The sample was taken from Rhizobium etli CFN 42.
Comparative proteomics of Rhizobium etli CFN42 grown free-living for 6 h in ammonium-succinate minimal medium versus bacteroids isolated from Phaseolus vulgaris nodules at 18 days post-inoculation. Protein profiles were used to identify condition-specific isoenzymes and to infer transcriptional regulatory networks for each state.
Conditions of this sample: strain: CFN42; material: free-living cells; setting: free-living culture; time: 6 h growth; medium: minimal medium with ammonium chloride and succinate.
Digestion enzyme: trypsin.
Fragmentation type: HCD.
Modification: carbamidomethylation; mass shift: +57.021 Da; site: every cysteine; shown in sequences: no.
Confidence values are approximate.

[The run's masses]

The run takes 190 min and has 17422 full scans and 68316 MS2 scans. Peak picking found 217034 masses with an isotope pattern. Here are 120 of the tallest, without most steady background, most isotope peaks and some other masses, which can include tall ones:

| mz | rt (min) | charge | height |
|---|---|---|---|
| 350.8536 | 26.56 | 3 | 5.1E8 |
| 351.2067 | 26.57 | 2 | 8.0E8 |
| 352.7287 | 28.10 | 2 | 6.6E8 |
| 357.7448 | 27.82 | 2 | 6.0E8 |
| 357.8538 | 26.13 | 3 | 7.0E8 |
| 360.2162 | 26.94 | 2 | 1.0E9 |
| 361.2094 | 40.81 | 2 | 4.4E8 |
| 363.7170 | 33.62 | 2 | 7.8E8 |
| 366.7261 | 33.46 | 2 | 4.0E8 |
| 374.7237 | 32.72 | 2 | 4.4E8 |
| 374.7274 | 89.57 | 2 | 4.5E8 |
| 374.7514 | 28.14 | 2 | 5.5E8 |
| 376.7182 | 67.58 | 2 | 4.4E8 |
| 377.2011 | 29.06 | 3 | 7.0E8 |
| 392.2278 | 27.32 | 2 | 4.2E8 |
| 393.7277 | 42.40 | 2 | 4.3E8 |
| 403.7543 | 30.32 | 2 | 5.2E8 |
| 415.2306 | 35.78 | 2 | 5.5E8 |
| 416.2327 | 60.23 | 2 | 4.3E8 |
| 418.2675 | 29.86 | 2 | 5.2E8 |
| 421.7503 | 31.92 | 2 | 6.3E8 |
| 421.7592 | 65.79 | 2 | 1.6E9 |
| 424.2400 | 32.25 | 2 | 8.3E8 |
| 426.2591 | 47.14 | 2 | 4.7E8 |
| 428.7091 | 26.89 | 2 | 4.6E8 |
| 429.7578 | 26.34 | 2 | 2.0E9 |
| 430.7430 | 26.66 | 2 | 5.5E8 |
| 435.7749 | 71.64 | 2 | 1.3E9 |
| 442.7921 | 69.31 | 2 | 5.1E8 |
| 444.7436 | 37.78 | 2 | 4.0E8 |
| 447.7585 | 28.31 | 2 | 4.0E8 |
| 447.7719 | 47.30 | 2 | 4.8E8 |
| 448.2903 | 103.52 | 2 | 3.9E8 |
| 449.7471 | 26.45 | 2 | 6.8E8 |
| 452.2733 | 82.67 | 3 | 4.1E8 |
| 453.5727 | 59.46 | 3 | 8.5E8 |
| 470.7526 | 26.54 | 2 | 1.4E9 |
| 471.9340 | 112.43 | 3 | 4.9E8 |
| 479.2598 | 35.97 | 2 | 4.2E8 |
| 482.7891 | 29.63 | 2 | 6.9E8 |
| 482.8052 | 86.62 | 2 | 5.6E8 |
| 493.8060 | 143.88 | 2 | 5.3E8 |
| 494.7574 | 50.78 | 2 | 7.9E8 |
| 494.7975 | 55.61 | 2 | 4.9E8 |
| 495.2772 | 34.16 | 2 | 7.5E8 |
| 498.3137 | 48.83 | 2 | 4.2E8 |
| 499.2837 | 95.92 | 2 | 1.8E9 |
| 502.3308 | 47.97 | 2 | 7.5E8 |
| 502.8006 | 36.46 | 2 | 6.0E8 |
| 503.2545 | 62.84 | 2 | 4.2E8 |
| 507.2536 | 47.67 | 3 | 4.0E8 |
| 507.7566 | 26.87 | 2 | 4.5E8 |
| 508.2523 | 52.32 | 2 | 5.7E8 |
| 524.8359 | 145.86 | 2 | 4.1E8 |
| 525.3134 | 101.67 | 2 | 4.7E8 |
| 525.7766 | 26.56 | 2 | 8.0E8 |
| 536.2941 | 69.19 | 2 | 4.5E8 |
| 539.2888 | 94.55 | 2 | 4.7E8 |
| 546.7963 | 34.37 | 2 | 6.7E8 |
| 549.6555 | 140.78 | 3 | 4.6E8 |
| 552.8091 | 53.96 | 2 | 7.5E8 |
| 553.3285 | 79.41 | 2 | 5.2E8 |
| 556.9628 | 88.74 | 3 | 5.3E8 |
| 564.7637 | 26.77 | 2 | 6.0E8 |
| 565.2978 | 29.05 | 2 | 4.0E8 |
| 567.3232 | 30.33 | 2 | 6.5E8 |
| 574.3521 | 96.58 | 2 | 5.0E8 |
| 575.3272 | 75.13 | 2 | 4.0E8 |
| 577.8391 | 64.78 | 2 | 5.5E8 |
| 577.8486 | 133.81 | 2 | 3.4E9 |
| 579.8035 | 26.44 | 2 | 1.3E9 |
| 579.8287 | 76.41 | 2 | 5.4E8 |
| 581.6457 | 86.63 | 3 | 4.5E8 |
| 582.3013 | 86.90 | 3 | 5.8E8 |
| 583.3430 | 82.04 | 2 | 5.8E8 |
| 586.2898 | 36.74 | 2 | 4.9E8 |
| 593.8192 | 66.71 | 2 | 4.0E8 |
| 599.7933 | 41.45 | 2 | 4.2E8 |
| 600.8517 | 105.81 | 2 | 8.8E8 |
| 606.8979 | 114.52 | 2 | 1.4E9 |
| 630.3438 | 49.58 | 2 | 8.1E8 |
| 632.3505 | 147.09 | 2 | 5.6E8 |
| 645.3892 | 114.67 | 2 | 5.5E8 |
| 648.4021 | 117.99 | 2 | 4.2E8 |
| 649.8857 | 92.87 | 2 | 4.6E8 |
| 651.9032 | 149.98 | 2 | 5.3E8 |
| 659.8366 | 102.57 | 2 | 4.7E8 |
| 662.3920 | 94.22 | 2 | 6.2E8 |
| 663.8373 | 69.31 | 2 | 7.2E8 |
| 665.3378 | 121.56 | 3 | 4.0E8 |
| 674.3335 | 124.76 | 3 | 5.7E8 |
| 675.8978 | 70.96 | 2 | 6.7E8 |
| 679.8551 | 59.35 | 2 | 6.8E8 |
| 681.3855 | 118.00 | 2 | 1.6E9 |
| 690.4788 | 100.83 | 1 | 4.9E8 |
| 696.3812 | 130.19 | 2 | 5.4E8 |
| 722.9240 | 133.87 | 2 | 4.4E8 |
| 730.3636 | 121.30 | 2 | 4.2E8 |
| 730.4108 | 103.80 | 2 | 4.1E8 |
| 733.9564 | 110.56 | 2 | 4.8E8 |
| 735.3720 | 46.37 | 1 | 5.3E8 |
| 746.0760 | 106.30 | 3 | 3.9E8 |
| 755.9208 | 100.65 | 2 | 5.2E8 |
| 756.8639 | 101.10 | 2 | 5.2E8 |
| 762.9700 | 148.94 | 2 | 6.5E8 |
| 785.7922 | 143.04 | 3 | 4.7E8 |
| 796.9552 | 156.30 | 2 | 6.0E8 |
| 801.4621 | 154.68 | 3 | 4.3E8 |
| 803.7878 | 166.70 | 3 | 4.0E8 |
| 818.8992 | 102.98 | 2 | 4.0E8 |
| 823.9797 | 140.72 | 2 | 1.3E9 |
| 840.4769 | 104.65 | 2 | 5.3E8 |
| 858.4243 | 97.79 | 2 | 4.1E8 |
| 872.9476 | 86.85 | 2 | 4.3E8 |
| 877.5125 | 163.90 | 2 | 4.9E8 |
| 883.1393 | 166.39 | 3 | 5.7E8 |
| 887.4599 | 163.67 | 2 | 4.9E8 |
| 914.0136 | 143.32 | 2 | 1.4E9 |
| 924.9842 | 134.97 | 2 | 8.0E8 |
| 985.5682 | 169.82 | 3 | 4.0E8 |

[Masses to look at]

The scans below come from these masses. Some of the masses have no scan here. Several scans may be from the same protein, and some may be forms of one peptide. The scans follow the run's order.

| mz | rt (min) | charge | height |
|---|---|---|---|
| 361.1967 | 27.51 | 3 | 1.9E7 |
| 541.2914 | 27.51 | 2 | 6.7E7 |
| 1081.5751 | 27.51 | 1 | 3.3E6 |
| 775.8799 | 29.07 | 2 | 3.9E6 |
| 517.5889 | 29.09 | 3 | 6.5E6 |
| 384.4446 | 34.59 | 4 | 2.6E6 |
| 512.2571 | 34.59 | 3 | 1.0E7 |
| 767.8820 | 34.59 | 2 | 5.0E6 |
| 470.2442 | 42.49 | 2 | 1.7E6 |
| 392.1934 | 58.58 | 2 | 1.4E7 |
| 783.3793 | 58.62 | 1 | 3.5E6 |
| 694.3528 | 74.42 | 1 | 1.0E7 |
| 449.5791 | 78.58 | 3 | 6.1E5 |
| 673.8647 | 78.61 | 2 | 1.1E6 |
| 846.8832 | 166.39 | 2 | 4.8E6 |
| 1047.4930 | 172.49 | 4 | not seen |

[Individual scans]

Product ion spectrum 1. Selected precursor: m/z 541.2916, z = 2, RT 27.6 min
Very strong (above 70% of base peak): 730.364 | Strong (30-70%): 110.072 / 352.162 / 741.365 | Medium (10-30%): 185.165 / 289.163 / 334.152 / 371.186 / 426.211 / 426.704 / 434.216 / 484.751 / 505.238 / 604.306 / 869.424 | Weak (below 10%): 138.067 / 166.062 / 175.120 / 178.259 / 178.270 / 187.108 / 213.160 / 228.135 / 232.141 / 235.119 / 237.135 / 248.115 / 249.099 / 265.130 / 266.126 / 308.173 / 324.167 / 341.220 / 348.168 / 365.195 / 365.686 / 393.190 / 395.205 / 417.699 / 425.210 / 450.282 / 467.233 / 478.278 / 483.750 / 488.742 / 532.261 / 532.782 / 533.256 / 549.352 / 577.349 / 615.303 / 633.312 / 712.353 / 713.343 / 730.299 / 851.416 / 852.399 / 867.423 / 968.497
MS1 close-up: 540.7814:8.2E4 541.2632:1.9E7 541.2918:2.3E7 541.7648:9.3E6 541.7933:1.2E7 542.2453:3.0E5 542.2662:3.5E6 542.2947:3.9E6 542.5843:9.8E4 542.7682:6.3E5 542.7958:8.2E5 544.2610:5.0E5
Fragment ions: 110.072 (immonium H), 175.120 (y(1)), 185.165 (a(2)), 187.108 (internal-VS), 213.160 (b(2)), 228.135 (internal-VQ), 237.135 (internal-HV), 266.126 (internal-QH), 289.163 (y(2)), 324.167 (internal-HVS), 341.220 (b(3)), 365.195 (internal-VQH), 371.186 (y(6)++), 426.211 (y(7)-H2O++), 426.704 (y(7)-NH3++), 450.282 (a(4)), 478.278 (b(4)), 484.751 (y(8)++), 505.238 (y(4)), 532.782 (precursor-NH3++), 549.352 (a(5)), 577.349 (b(5)), 604.306 (y(5)), 741.365 (y(6)), 851.416 (y(7)-H2O), 852.399 (y(7)-NH3), 869.424 (y(7)), 968.497 (y(8))
Proposed peptides:
1) IVQHVSENR (high)
Probable second peptide in the scan: DVHPTHYGR/2 at m/z 541.26, with 232.141 (y(2)), 352.162 (b(3)), 395.205 (y(3)), 532.261 (y(4)), 633.312 (y(5)), 730.364 (y(6)), 867.423 (y(7))

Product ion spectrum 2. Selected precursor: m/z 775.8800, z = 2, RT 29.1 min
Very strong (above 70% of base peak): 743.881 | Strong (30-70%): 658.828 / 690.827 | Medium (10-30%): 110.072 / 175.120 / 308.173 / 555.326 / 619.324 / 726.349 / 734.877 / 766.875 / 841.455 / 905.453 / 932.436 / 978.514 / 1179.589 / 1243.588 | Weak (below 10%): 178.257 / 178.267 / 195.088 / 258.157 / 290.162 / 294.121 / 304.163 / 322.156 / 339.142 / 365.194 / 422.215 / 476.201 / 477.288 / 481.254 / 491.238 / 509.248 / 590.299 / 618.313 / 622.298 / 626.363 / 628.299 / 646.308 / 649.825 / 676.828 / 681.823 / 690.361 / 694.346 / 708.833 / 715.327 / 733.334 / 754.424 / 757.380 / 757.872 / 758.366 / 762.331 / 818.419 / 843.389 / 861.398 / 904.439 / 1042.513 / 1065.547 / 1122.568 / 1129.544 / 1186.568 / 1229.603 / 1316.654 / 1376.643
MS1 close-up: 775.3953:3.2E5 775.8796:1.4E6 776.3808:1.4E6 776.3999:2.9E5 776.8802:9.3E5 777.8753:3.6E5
Fragment ions: 110.072 (immonium H), 175.120 (y(1)), 195.088 (internal-HG), 258.157 (y(2)-CH4SO), 290.162 (b(3)-H2O), 308.173 (b(3)), 322.156 (y(2)), 339.142 (internal-HGGS), 365.194 (b(4)), 422.215 (b(5)), 481.254 (a(6)), 491.238 (b(6)-H2O), 509.248 (b(6)), 555.326 (y(5)-CH4SO), 590.299 (y(12)-CH4SO++), 618.313 (a(7)), 619.324 (y(5)), 622.298 (y(12)++), 626.363 (y(6)-CH4SO), 628.299 (b(7)-H2O), 646.308 (b(7)), 658.828 (y(13)-CH4SO++), 681.823 (y(13)-H2O++), 690.361 (y(6)), 690.827 (y(13)++), 694.346 (y(14)-CH4SO++), 715.327 (b(8)-H2O), 726.349 (y(14)++), 733.334 (b(8)), 743.881 (precursor-CH4SO++), 754.424 (y(7)-CH4SO), 766.875 (precursor-H2O++), 818.419 (y(7)), 841.455 (y(8)-CH4SO), 843.389 (b(9)-H2O), 861.398 (b(9)), 904.439 (a(10)), 905.453 (y(8)), 932.436 (b(10)), 978.514 (y(9)-CH4SO), 1042.513 (y(9)), 1065.547 (y(10)-CH4SO), 1122.568 (y(11)-CH4SO), 1129.544 (y(10)), 1179.589 (y(12)-CH4SO), 1186.568 (y(11)), 1229.603 (b(13)), 1243.588 (y(12)), 1316.654 (y(13)-CH4SO), 1376.643 (b(14))
Proposed peptides:
1) VAHGGSHSQAPSLM(ox)R (high)

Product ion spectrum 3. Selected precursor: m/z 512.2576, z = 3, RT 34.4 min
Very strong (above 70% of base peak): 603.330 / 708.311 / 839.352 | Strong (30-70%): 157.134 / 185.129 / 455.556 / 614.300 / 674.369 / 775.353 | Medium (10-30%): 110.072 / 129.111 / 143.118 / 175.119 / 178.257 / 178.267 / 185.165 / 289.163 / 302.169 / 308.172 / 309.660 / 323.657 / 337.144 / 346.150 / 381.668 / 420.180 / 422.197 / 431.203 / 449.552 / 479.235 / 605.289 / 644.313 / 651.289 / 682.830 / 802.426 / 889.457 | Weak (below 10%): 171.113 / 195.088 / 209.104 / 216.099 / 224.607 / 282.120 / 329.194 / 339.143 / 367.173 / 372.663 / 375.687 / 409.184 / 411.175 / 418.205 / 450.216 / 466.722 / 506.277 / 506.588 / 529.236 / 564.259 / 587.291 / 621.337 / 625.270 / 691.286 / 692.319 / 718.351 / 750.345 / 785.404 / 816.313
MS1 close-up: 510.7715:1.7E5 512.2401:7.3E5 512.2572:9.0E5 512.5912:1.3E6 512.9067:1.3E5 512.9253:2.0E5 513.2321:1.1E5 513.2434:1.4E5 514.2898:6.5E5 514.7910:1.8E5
Relative to scan 2, this peptide measures about 15.99 Da lighter. The peaks in common include scan 2's b(3) and y(1). Moved by the same mass, divided by the ion's charge: that scan's y(5) to 603.330, y(6) to 674.369, y(7) to 802.426, y(8) to 889.457, y(12)++ to 614.300.
Fragment ions: 110.072 (immonium H), 143.118 (a(2)), 171.113 (b(2)), 175.119 (y(1)), 282.120 (internal-GSH), 302.169 (y(5)++), 308.172 (b(3)), 323.657 (b(7)++), 339.143 (internal-HGGS), 367.173 (b(8)++), 422.197 (b(9)-H2O++), 431.203 (b(9)++), 455.556 (y(13)+++), 466.722 (b(10)++), 479.235 (y(14)+++), 506.277 (y(4)), 603.330 (y(5)), 605.289 (y(12)-H2O++), 614.300 (y(12)++), 674.369 (y(6)), 682.830 (y(13)++), 718.351 (y(14)++), 785.404 (y(7)-NH3), 802.426 (y(7)), 889.457 (y(8))
Proposed peptides:
1) VAHGGSHSQAPSLMR (high)

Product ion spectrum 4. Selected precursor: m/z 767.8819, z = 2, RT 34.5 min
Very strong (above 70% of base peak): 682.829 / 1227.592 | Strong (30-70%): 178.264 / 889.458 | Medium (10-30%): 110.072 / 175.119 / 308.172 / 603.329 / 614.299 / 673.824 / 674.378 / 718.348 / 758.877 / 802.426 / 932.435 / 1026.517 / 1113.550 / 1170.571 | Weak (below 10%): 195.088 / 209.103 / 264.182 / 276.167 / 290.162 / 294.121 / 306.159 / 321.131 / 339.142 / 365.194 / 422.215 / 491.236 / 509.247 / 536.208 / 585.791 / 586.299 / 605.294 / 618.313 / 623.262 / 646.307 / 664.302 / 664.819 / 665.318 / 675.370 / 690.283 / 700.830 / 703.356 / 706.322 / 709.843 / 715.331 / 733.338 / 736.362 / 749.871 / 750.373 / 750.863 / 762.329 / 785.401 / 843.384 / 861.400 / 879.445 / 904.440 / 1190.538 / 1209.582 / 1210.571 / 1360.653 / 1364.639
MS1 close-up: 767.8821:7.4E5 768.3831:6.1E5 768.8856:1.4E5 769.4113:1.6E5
The same neutral mass as scan 3, at another charge and at about the same time. Recurring here: that scan's b(3), y(1), y(5), y(7), y(8), y(12)++, y(13)++ and y(14)++.
Fragment ions: 110.072 (immonium H), 175.119 (y(1)), 195.088 (internal-HG), 209.103 (internal-AH), 290.162 (b(3)-H2O), 306.159 (y(2)), 308.172 (b(3)), 339.142 (internal-HGGS), 365.194 (b(4)), 422.215 (b(5)), 491.236 (b(6)-H2O), 509.247 (b(6)), 585.791 (y(11)++), 586.299 (y(5)-NH3), 603.329 (y(5)), 605.294 (y(12)-H2O++), 614.299 (y(12)++), 618.313 (a(7)), 646.307 (b(7)), 673.824 (y(13)-H2O++), 682.829 (y(13)++), 715.331 (b(8)-H2O), 718.348 (y(14)++), 733.338 (b(8)), 758.877 (precursor-H2O++), 785.401 (y(7)-NH3), 802.426 (y(7)), 843.384 (b(9)-H2O), 861.400 (b(9)), 889.458 (y(8)), 904.440 (a(10)), 932.435 (b(10)), 1026.517 (y(9)), 1113.550 (y(10)), 1170.571 (y(11)), 1209.582 (y(12)-H2O), 1210.571 (y(12)-NH3), 1227.592 (y(12)), 1360.653 (b(14))
Proposed peptides:
1) VAHGGSHSQAPSLMR (high)

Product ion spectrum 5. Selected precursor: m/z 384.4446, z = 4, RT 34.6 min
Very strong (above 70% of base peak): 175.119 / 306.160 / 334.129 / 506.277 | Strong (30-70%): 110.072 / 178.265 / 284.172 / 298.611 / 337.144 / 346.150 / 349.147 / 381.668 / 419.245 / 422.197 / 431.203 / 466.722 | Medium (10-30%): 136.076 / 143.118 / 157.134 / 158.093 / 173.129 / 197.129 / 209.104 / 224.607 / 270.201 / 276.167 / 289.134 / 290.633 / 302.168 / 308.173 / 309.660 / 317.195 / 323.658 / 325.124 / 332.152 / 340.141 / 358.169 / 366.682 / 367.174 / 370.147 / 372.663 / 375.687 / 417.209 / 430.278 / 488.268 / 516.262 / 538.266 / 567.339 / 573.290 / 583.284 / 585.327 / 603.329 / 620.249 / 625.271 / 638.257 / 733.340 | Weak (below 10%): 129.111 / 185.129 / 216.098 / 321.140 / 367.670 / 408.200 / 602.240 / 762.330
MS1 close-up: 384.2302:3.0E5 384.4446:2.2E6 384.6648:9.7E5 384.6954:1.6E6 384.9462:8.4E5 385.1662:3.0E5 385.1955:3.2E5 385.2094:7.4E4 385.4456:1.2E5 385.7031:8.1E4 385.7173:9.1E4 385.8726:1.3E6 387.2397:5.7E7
The same neutral mass as scan 4, at another charge and at about the same time. The peaks in common include scan 4's b(3), b(8), y(1), y(2) and y(5).
Fragment ions: 110.072 (immonium H), 143.118 (a(2)), 158.093 (y(1)-NH3), 175.119 (y(1)), 209.104 (internal-AH), 216.098 (internal-SQ), 289.134 (y(2)-NH3), 302.168 (y(5)++), 306.160 (y(2)), 308.173 (b(3)), 323.658 (b(7)++), 358.169 (b(8)-H2O++), 367.174 (b(8)++), 419.245 (y(3)), 422.197 (b(9)-H2O++), 431.203 (b(9)++), 466.722 (b(10)++), 488.268 (y(4)-H2O), 506.277 (y(4)), 603.329 (y(5)), 733.340 (b(8))
Proposed peptides:
1) VAHGGSHSQAPSLMR (high)

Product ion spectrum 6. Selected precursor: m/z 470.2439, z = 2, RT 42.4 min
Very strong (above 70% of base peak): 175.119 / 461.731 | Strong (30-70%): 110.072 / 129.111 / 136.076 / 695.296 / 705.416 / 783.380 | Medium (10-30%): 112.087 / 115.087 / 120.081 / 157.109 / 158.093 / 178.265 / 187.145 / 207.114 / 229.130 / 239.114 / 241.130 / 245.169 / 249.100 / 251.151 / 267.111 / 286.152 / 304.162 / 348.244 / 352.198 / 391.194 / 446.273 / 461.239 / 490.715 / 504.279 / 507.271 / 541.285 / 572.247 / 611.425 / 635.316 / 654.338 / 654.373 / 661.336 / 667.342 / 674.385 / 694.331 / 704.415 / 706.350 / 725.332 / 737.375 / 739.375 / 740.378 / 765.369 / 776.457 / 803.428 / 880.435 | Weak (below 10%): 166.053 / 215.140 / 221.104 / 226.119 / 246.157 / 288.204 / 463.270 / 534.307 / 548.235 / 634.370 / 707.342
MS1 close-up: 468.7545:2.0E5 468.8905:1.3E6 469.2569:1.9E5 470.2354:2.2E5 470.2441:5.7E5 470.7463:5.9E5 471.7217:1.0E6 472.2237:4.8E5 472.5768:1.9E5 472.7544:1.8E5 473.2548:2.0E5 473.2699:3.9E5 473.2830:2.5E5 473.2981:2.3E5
Fragment ions: 112.087 (immonium R-NH3), 120.081 (immonium F), 157.109 (y(1)-H2O), 158.093 (y(1)-NH3), 175.119 (y(1)), 229.130 (y(2)-NH3), 246.157 (y(2)), 286.152 (b(2)), 461.239 (precursor-H2O++), 461.731 (precursor-NH3++), 507.271 (y(5)), 654.338 (y(6)), 694.331 (b(6)), 737.375 (a(7)), 765.369 (b(7)), 783.380 (y(7))
Proposed peptides:
1) REFFGGAR (high)

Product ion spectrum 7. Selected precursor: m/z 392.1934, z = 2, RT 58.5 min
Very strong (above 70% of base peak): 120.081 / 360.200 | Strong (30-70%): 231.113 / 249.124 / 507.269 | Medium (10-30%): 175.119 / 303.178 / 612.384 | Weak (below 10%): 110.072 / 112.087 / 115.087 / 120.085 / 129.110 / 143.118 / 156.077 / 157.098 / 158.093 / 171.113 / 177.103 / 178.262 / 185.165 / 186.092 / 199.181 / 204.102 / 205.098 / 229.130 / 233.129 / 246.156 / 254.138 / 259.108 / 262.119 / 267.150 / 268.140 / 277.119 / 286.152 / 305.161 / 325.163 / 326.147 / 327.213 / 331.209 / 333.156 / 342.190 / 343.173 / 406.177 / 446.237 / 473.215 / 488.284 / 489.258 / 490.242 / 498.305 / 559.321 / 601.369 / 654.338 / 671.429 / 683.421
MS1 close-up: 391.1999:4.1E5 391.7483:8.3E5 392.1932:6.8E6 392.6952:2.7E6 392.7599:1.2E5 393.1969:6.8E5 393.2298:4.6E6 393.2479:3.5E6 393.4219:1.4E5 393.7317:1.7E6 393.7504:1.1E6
Against scan 6, the neutral mass is about 156.10 Da lighter. Shared peaks include that scan's y(1), y(2), y(5) and y(6).
Fragment ions: 112.087 (immonium R-NH3), 120.081 (immonium F), 158.093 (y(1)-NH3), 175.119 (y(1)), 177.103 (internal-FG-CO), 205.098 (internal-FG), 229.130 (y(2)-NH3), 246.156 (y(2)), 249.124 (a(2)), 254.138 (y(5)++), 259.108 (b(2)-H2O), 262.119 (internal-FGG), 277.119 (b(2)), 286.152 (y(3)-NH3), 303.178 (y(3)), 333.156 (internal-FGGA), 342.190 (y(4)-H2O), 343.173 (y(4)-NH3), 360.200 (y(4)), 406.177 (b(3)-H2O), 490.242 (y(5)-NH3), 507.269 (y(5)), 654.338 (y(6))
Proposed peptides:
1) EFFGGAR (high)

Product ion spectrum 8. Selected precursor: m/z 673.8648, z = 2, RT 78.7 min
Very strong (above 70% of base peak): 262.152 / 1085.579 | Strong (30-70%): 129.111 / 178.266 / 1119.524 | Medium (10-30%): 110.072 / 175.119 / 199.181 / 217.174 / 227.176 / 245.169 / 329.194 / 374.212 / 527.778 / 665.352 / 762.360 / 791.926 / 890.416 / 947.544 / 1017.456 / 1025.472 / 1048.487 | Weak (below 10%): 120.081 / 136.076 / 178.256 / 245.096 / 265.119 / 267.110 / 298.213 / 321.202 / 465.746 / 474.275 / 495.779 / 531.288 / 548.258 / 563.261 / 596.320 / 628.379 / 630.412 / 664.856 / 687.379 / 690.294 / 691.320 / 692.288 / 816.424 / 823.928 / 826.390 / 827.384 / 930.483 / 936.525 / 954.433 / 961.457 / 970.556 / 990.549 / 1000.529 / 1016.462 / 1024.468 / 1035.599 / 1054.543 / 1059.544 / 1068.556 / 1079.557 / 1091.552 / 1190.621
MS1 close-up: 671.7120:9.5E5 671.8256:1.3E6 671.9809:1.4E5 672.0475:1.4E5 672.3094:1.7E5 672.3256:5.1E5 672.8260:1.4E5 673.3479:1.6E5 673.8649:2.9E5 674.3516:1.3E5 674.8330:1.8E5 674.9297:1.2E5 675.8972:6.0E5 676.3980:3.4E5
Fragment ions: 175.119 (y(1)), 262.152 (y(2)), 664.856 (precursor-H2O++), 665.352 (precursor-NH3++), 970.556 (b(10)), 1068.556 (b(11)-NH3), 1085.579 (b(11)), 1091.552 (y(11)), 1190.621 (y(12))
Proposed peptides:
1) RVLSGMLAAADSR (fairly high)

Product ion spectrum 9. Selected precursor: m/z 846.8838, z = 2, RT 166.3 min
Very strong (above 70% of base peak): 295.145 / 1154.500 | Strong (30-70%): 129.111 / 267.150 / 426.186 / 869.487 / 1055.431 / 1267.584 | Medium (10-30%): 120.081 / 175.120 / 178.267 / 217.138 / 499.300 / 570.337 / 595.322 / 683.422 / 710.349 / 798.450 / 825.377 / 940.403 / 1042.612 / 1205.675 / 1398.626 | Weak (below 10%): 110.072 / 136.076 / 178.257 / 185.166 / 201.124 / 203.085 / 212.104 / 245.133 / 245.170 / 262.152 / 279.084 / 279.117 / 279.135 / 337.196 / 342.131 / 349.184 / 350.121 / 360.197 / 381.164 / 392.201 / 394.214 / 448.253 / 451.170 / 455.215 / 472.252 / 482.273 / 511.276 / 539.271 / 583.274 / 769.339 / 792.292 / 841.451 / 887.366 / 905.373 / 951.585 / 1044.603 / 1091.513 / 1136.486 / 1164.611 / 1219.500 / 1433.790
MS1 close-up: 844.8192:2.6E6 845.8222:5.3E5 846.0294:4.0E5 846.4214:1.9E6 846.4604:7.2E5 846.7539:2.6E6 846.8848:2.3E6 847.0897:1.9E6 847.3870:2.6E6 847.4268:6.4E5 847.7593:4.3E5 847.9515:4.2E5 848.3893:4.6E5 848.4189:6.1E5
Fragment ions: 120.081 (immonium F), 175.120 (y(1)), 217.138 (internal-MI-CO), 245.133 (internal-MI), 262.152 (y(2)), 267.150 (a(2)), 279.117 (internal-FM), 295.145 (b(2)), 349.184 (y(3)), 392.201 (internal-FMI), 426.186 (b(3)), 448.253 (y(4)), 511.276 (a(4)), 539.271 (b(4)), 595.322 (y(5)), 710.349 (y(6)), 825.377 (y(7)), 940.403 (y(8)), 1055.431 (y(9)), 1136.486 (y(10)-H2O), 1154.500 (y(10)), 1267.584 (y(11)), 1398.626 (y(12))
Proposed peptides:
1) FFMIVDDDDFVSSR (high)

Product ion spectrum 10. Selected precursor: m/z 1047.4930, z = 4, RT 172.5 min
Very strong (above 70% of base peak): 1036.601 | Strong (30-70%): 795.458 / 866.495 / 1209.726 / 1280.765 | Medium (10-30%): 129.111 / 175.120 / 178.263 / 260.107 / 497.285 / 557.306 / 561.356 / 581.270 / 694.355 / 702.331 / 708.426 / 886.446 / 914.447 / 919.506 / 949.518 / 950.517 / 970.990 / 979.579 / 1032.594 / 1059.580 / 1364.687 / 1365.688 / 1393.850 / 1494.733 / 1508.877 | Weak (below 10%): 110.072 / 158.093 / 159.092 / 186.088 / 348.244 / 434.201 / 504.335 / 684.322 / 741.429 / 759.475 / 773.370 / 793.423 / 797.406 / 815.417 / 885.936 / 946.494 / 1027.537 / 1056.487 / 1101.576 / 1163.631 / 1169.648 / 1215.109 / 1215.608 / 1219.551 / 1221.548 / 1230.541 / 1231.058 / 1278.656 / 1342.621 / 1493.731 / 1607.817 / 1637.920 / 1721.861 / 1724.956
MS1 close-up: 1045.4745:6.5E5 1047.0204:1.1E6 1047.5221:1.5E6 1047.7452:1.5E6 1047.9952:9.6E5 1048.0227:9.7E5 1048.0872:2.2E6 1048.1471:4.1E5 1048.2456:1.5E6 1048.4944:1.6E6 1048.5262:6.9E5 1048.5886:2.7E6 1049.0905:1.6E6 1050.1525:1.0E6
Fragment ions: 110.072 (immonium H), 158.093 (a(2)), 159.092 (immonium W), 175.120 (y(1)), 186.088 (b(2)), 759.475 (y(7)), 885.936 (y(15)++), 914.447 (y(16)++), 919.506 (y(8)), 970.990 (y(17)++), 1027.537 (y(18)++), 1032.594 (y(9)), 1169.648 (y(10)), 1215.109 (y(22)++), 1215.608 (y(22)++ iso1), 1342.621 (b(12))
Proposed peptides:
1) NANGWTIDHGYIWDDGGNFLLGHDDFSHLCGTSLIIR (fairly high)

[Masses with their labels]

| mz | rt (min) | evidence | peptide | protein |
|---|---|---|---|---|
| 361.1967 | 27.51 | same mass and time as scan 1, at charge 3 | IVQHVSENR | pssJ |
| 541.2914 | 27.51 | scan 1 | IVQHVSENR | pssJ |
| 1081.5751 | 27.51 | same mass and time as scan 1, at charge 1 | IVQHVSENR | pssJ |
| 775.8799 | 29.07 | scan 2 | VAHGGSHSQAPSLM(ox)R | pssJ |
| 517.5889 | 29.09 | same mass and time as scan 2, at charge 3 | VAHGGSHSQAPSLM(ox)R | pssJ |
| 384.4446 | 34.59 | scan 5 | VAHGGSHSQAPSLMR | pssJ |
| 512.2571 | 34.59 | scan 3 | VAHGGSHSQAPSLMR | pssJ |
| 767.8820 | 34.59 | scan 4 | VAHGGSHSQAPSLMR | pssJ |
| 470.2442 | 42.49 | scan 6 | REFFGGAR | pssJ |
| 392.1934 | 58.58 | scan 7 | EFFGGAR | pssJ |
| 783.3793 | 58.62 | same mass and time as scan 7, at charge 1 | EFFGGAR | pssJ |
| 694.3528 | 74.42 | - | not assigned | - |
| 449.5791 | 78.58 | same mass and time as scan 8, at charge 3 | RVLSGMLAAADSR | pssJ |
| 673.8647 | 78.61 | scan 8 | RVLSGMLAAADSR | pssJ |
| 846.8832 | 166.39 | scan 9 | FFMIVDDDDFVSSR | pssJ |
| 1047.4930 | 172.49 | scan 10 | NANGWTIDHGYIWDDGGNFLLGHDDFSHLCGTSLIIR | pssJ |

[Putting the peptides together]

- Scans 1, 2, 3, 4, 5, 6, 7, 8, 9 and 10: 7 peptides of Galactosyltransferase protein (pssJ, Q2K5A4). These scans cover residues 94-166, 217-231 and 262-269 of its 273 residues.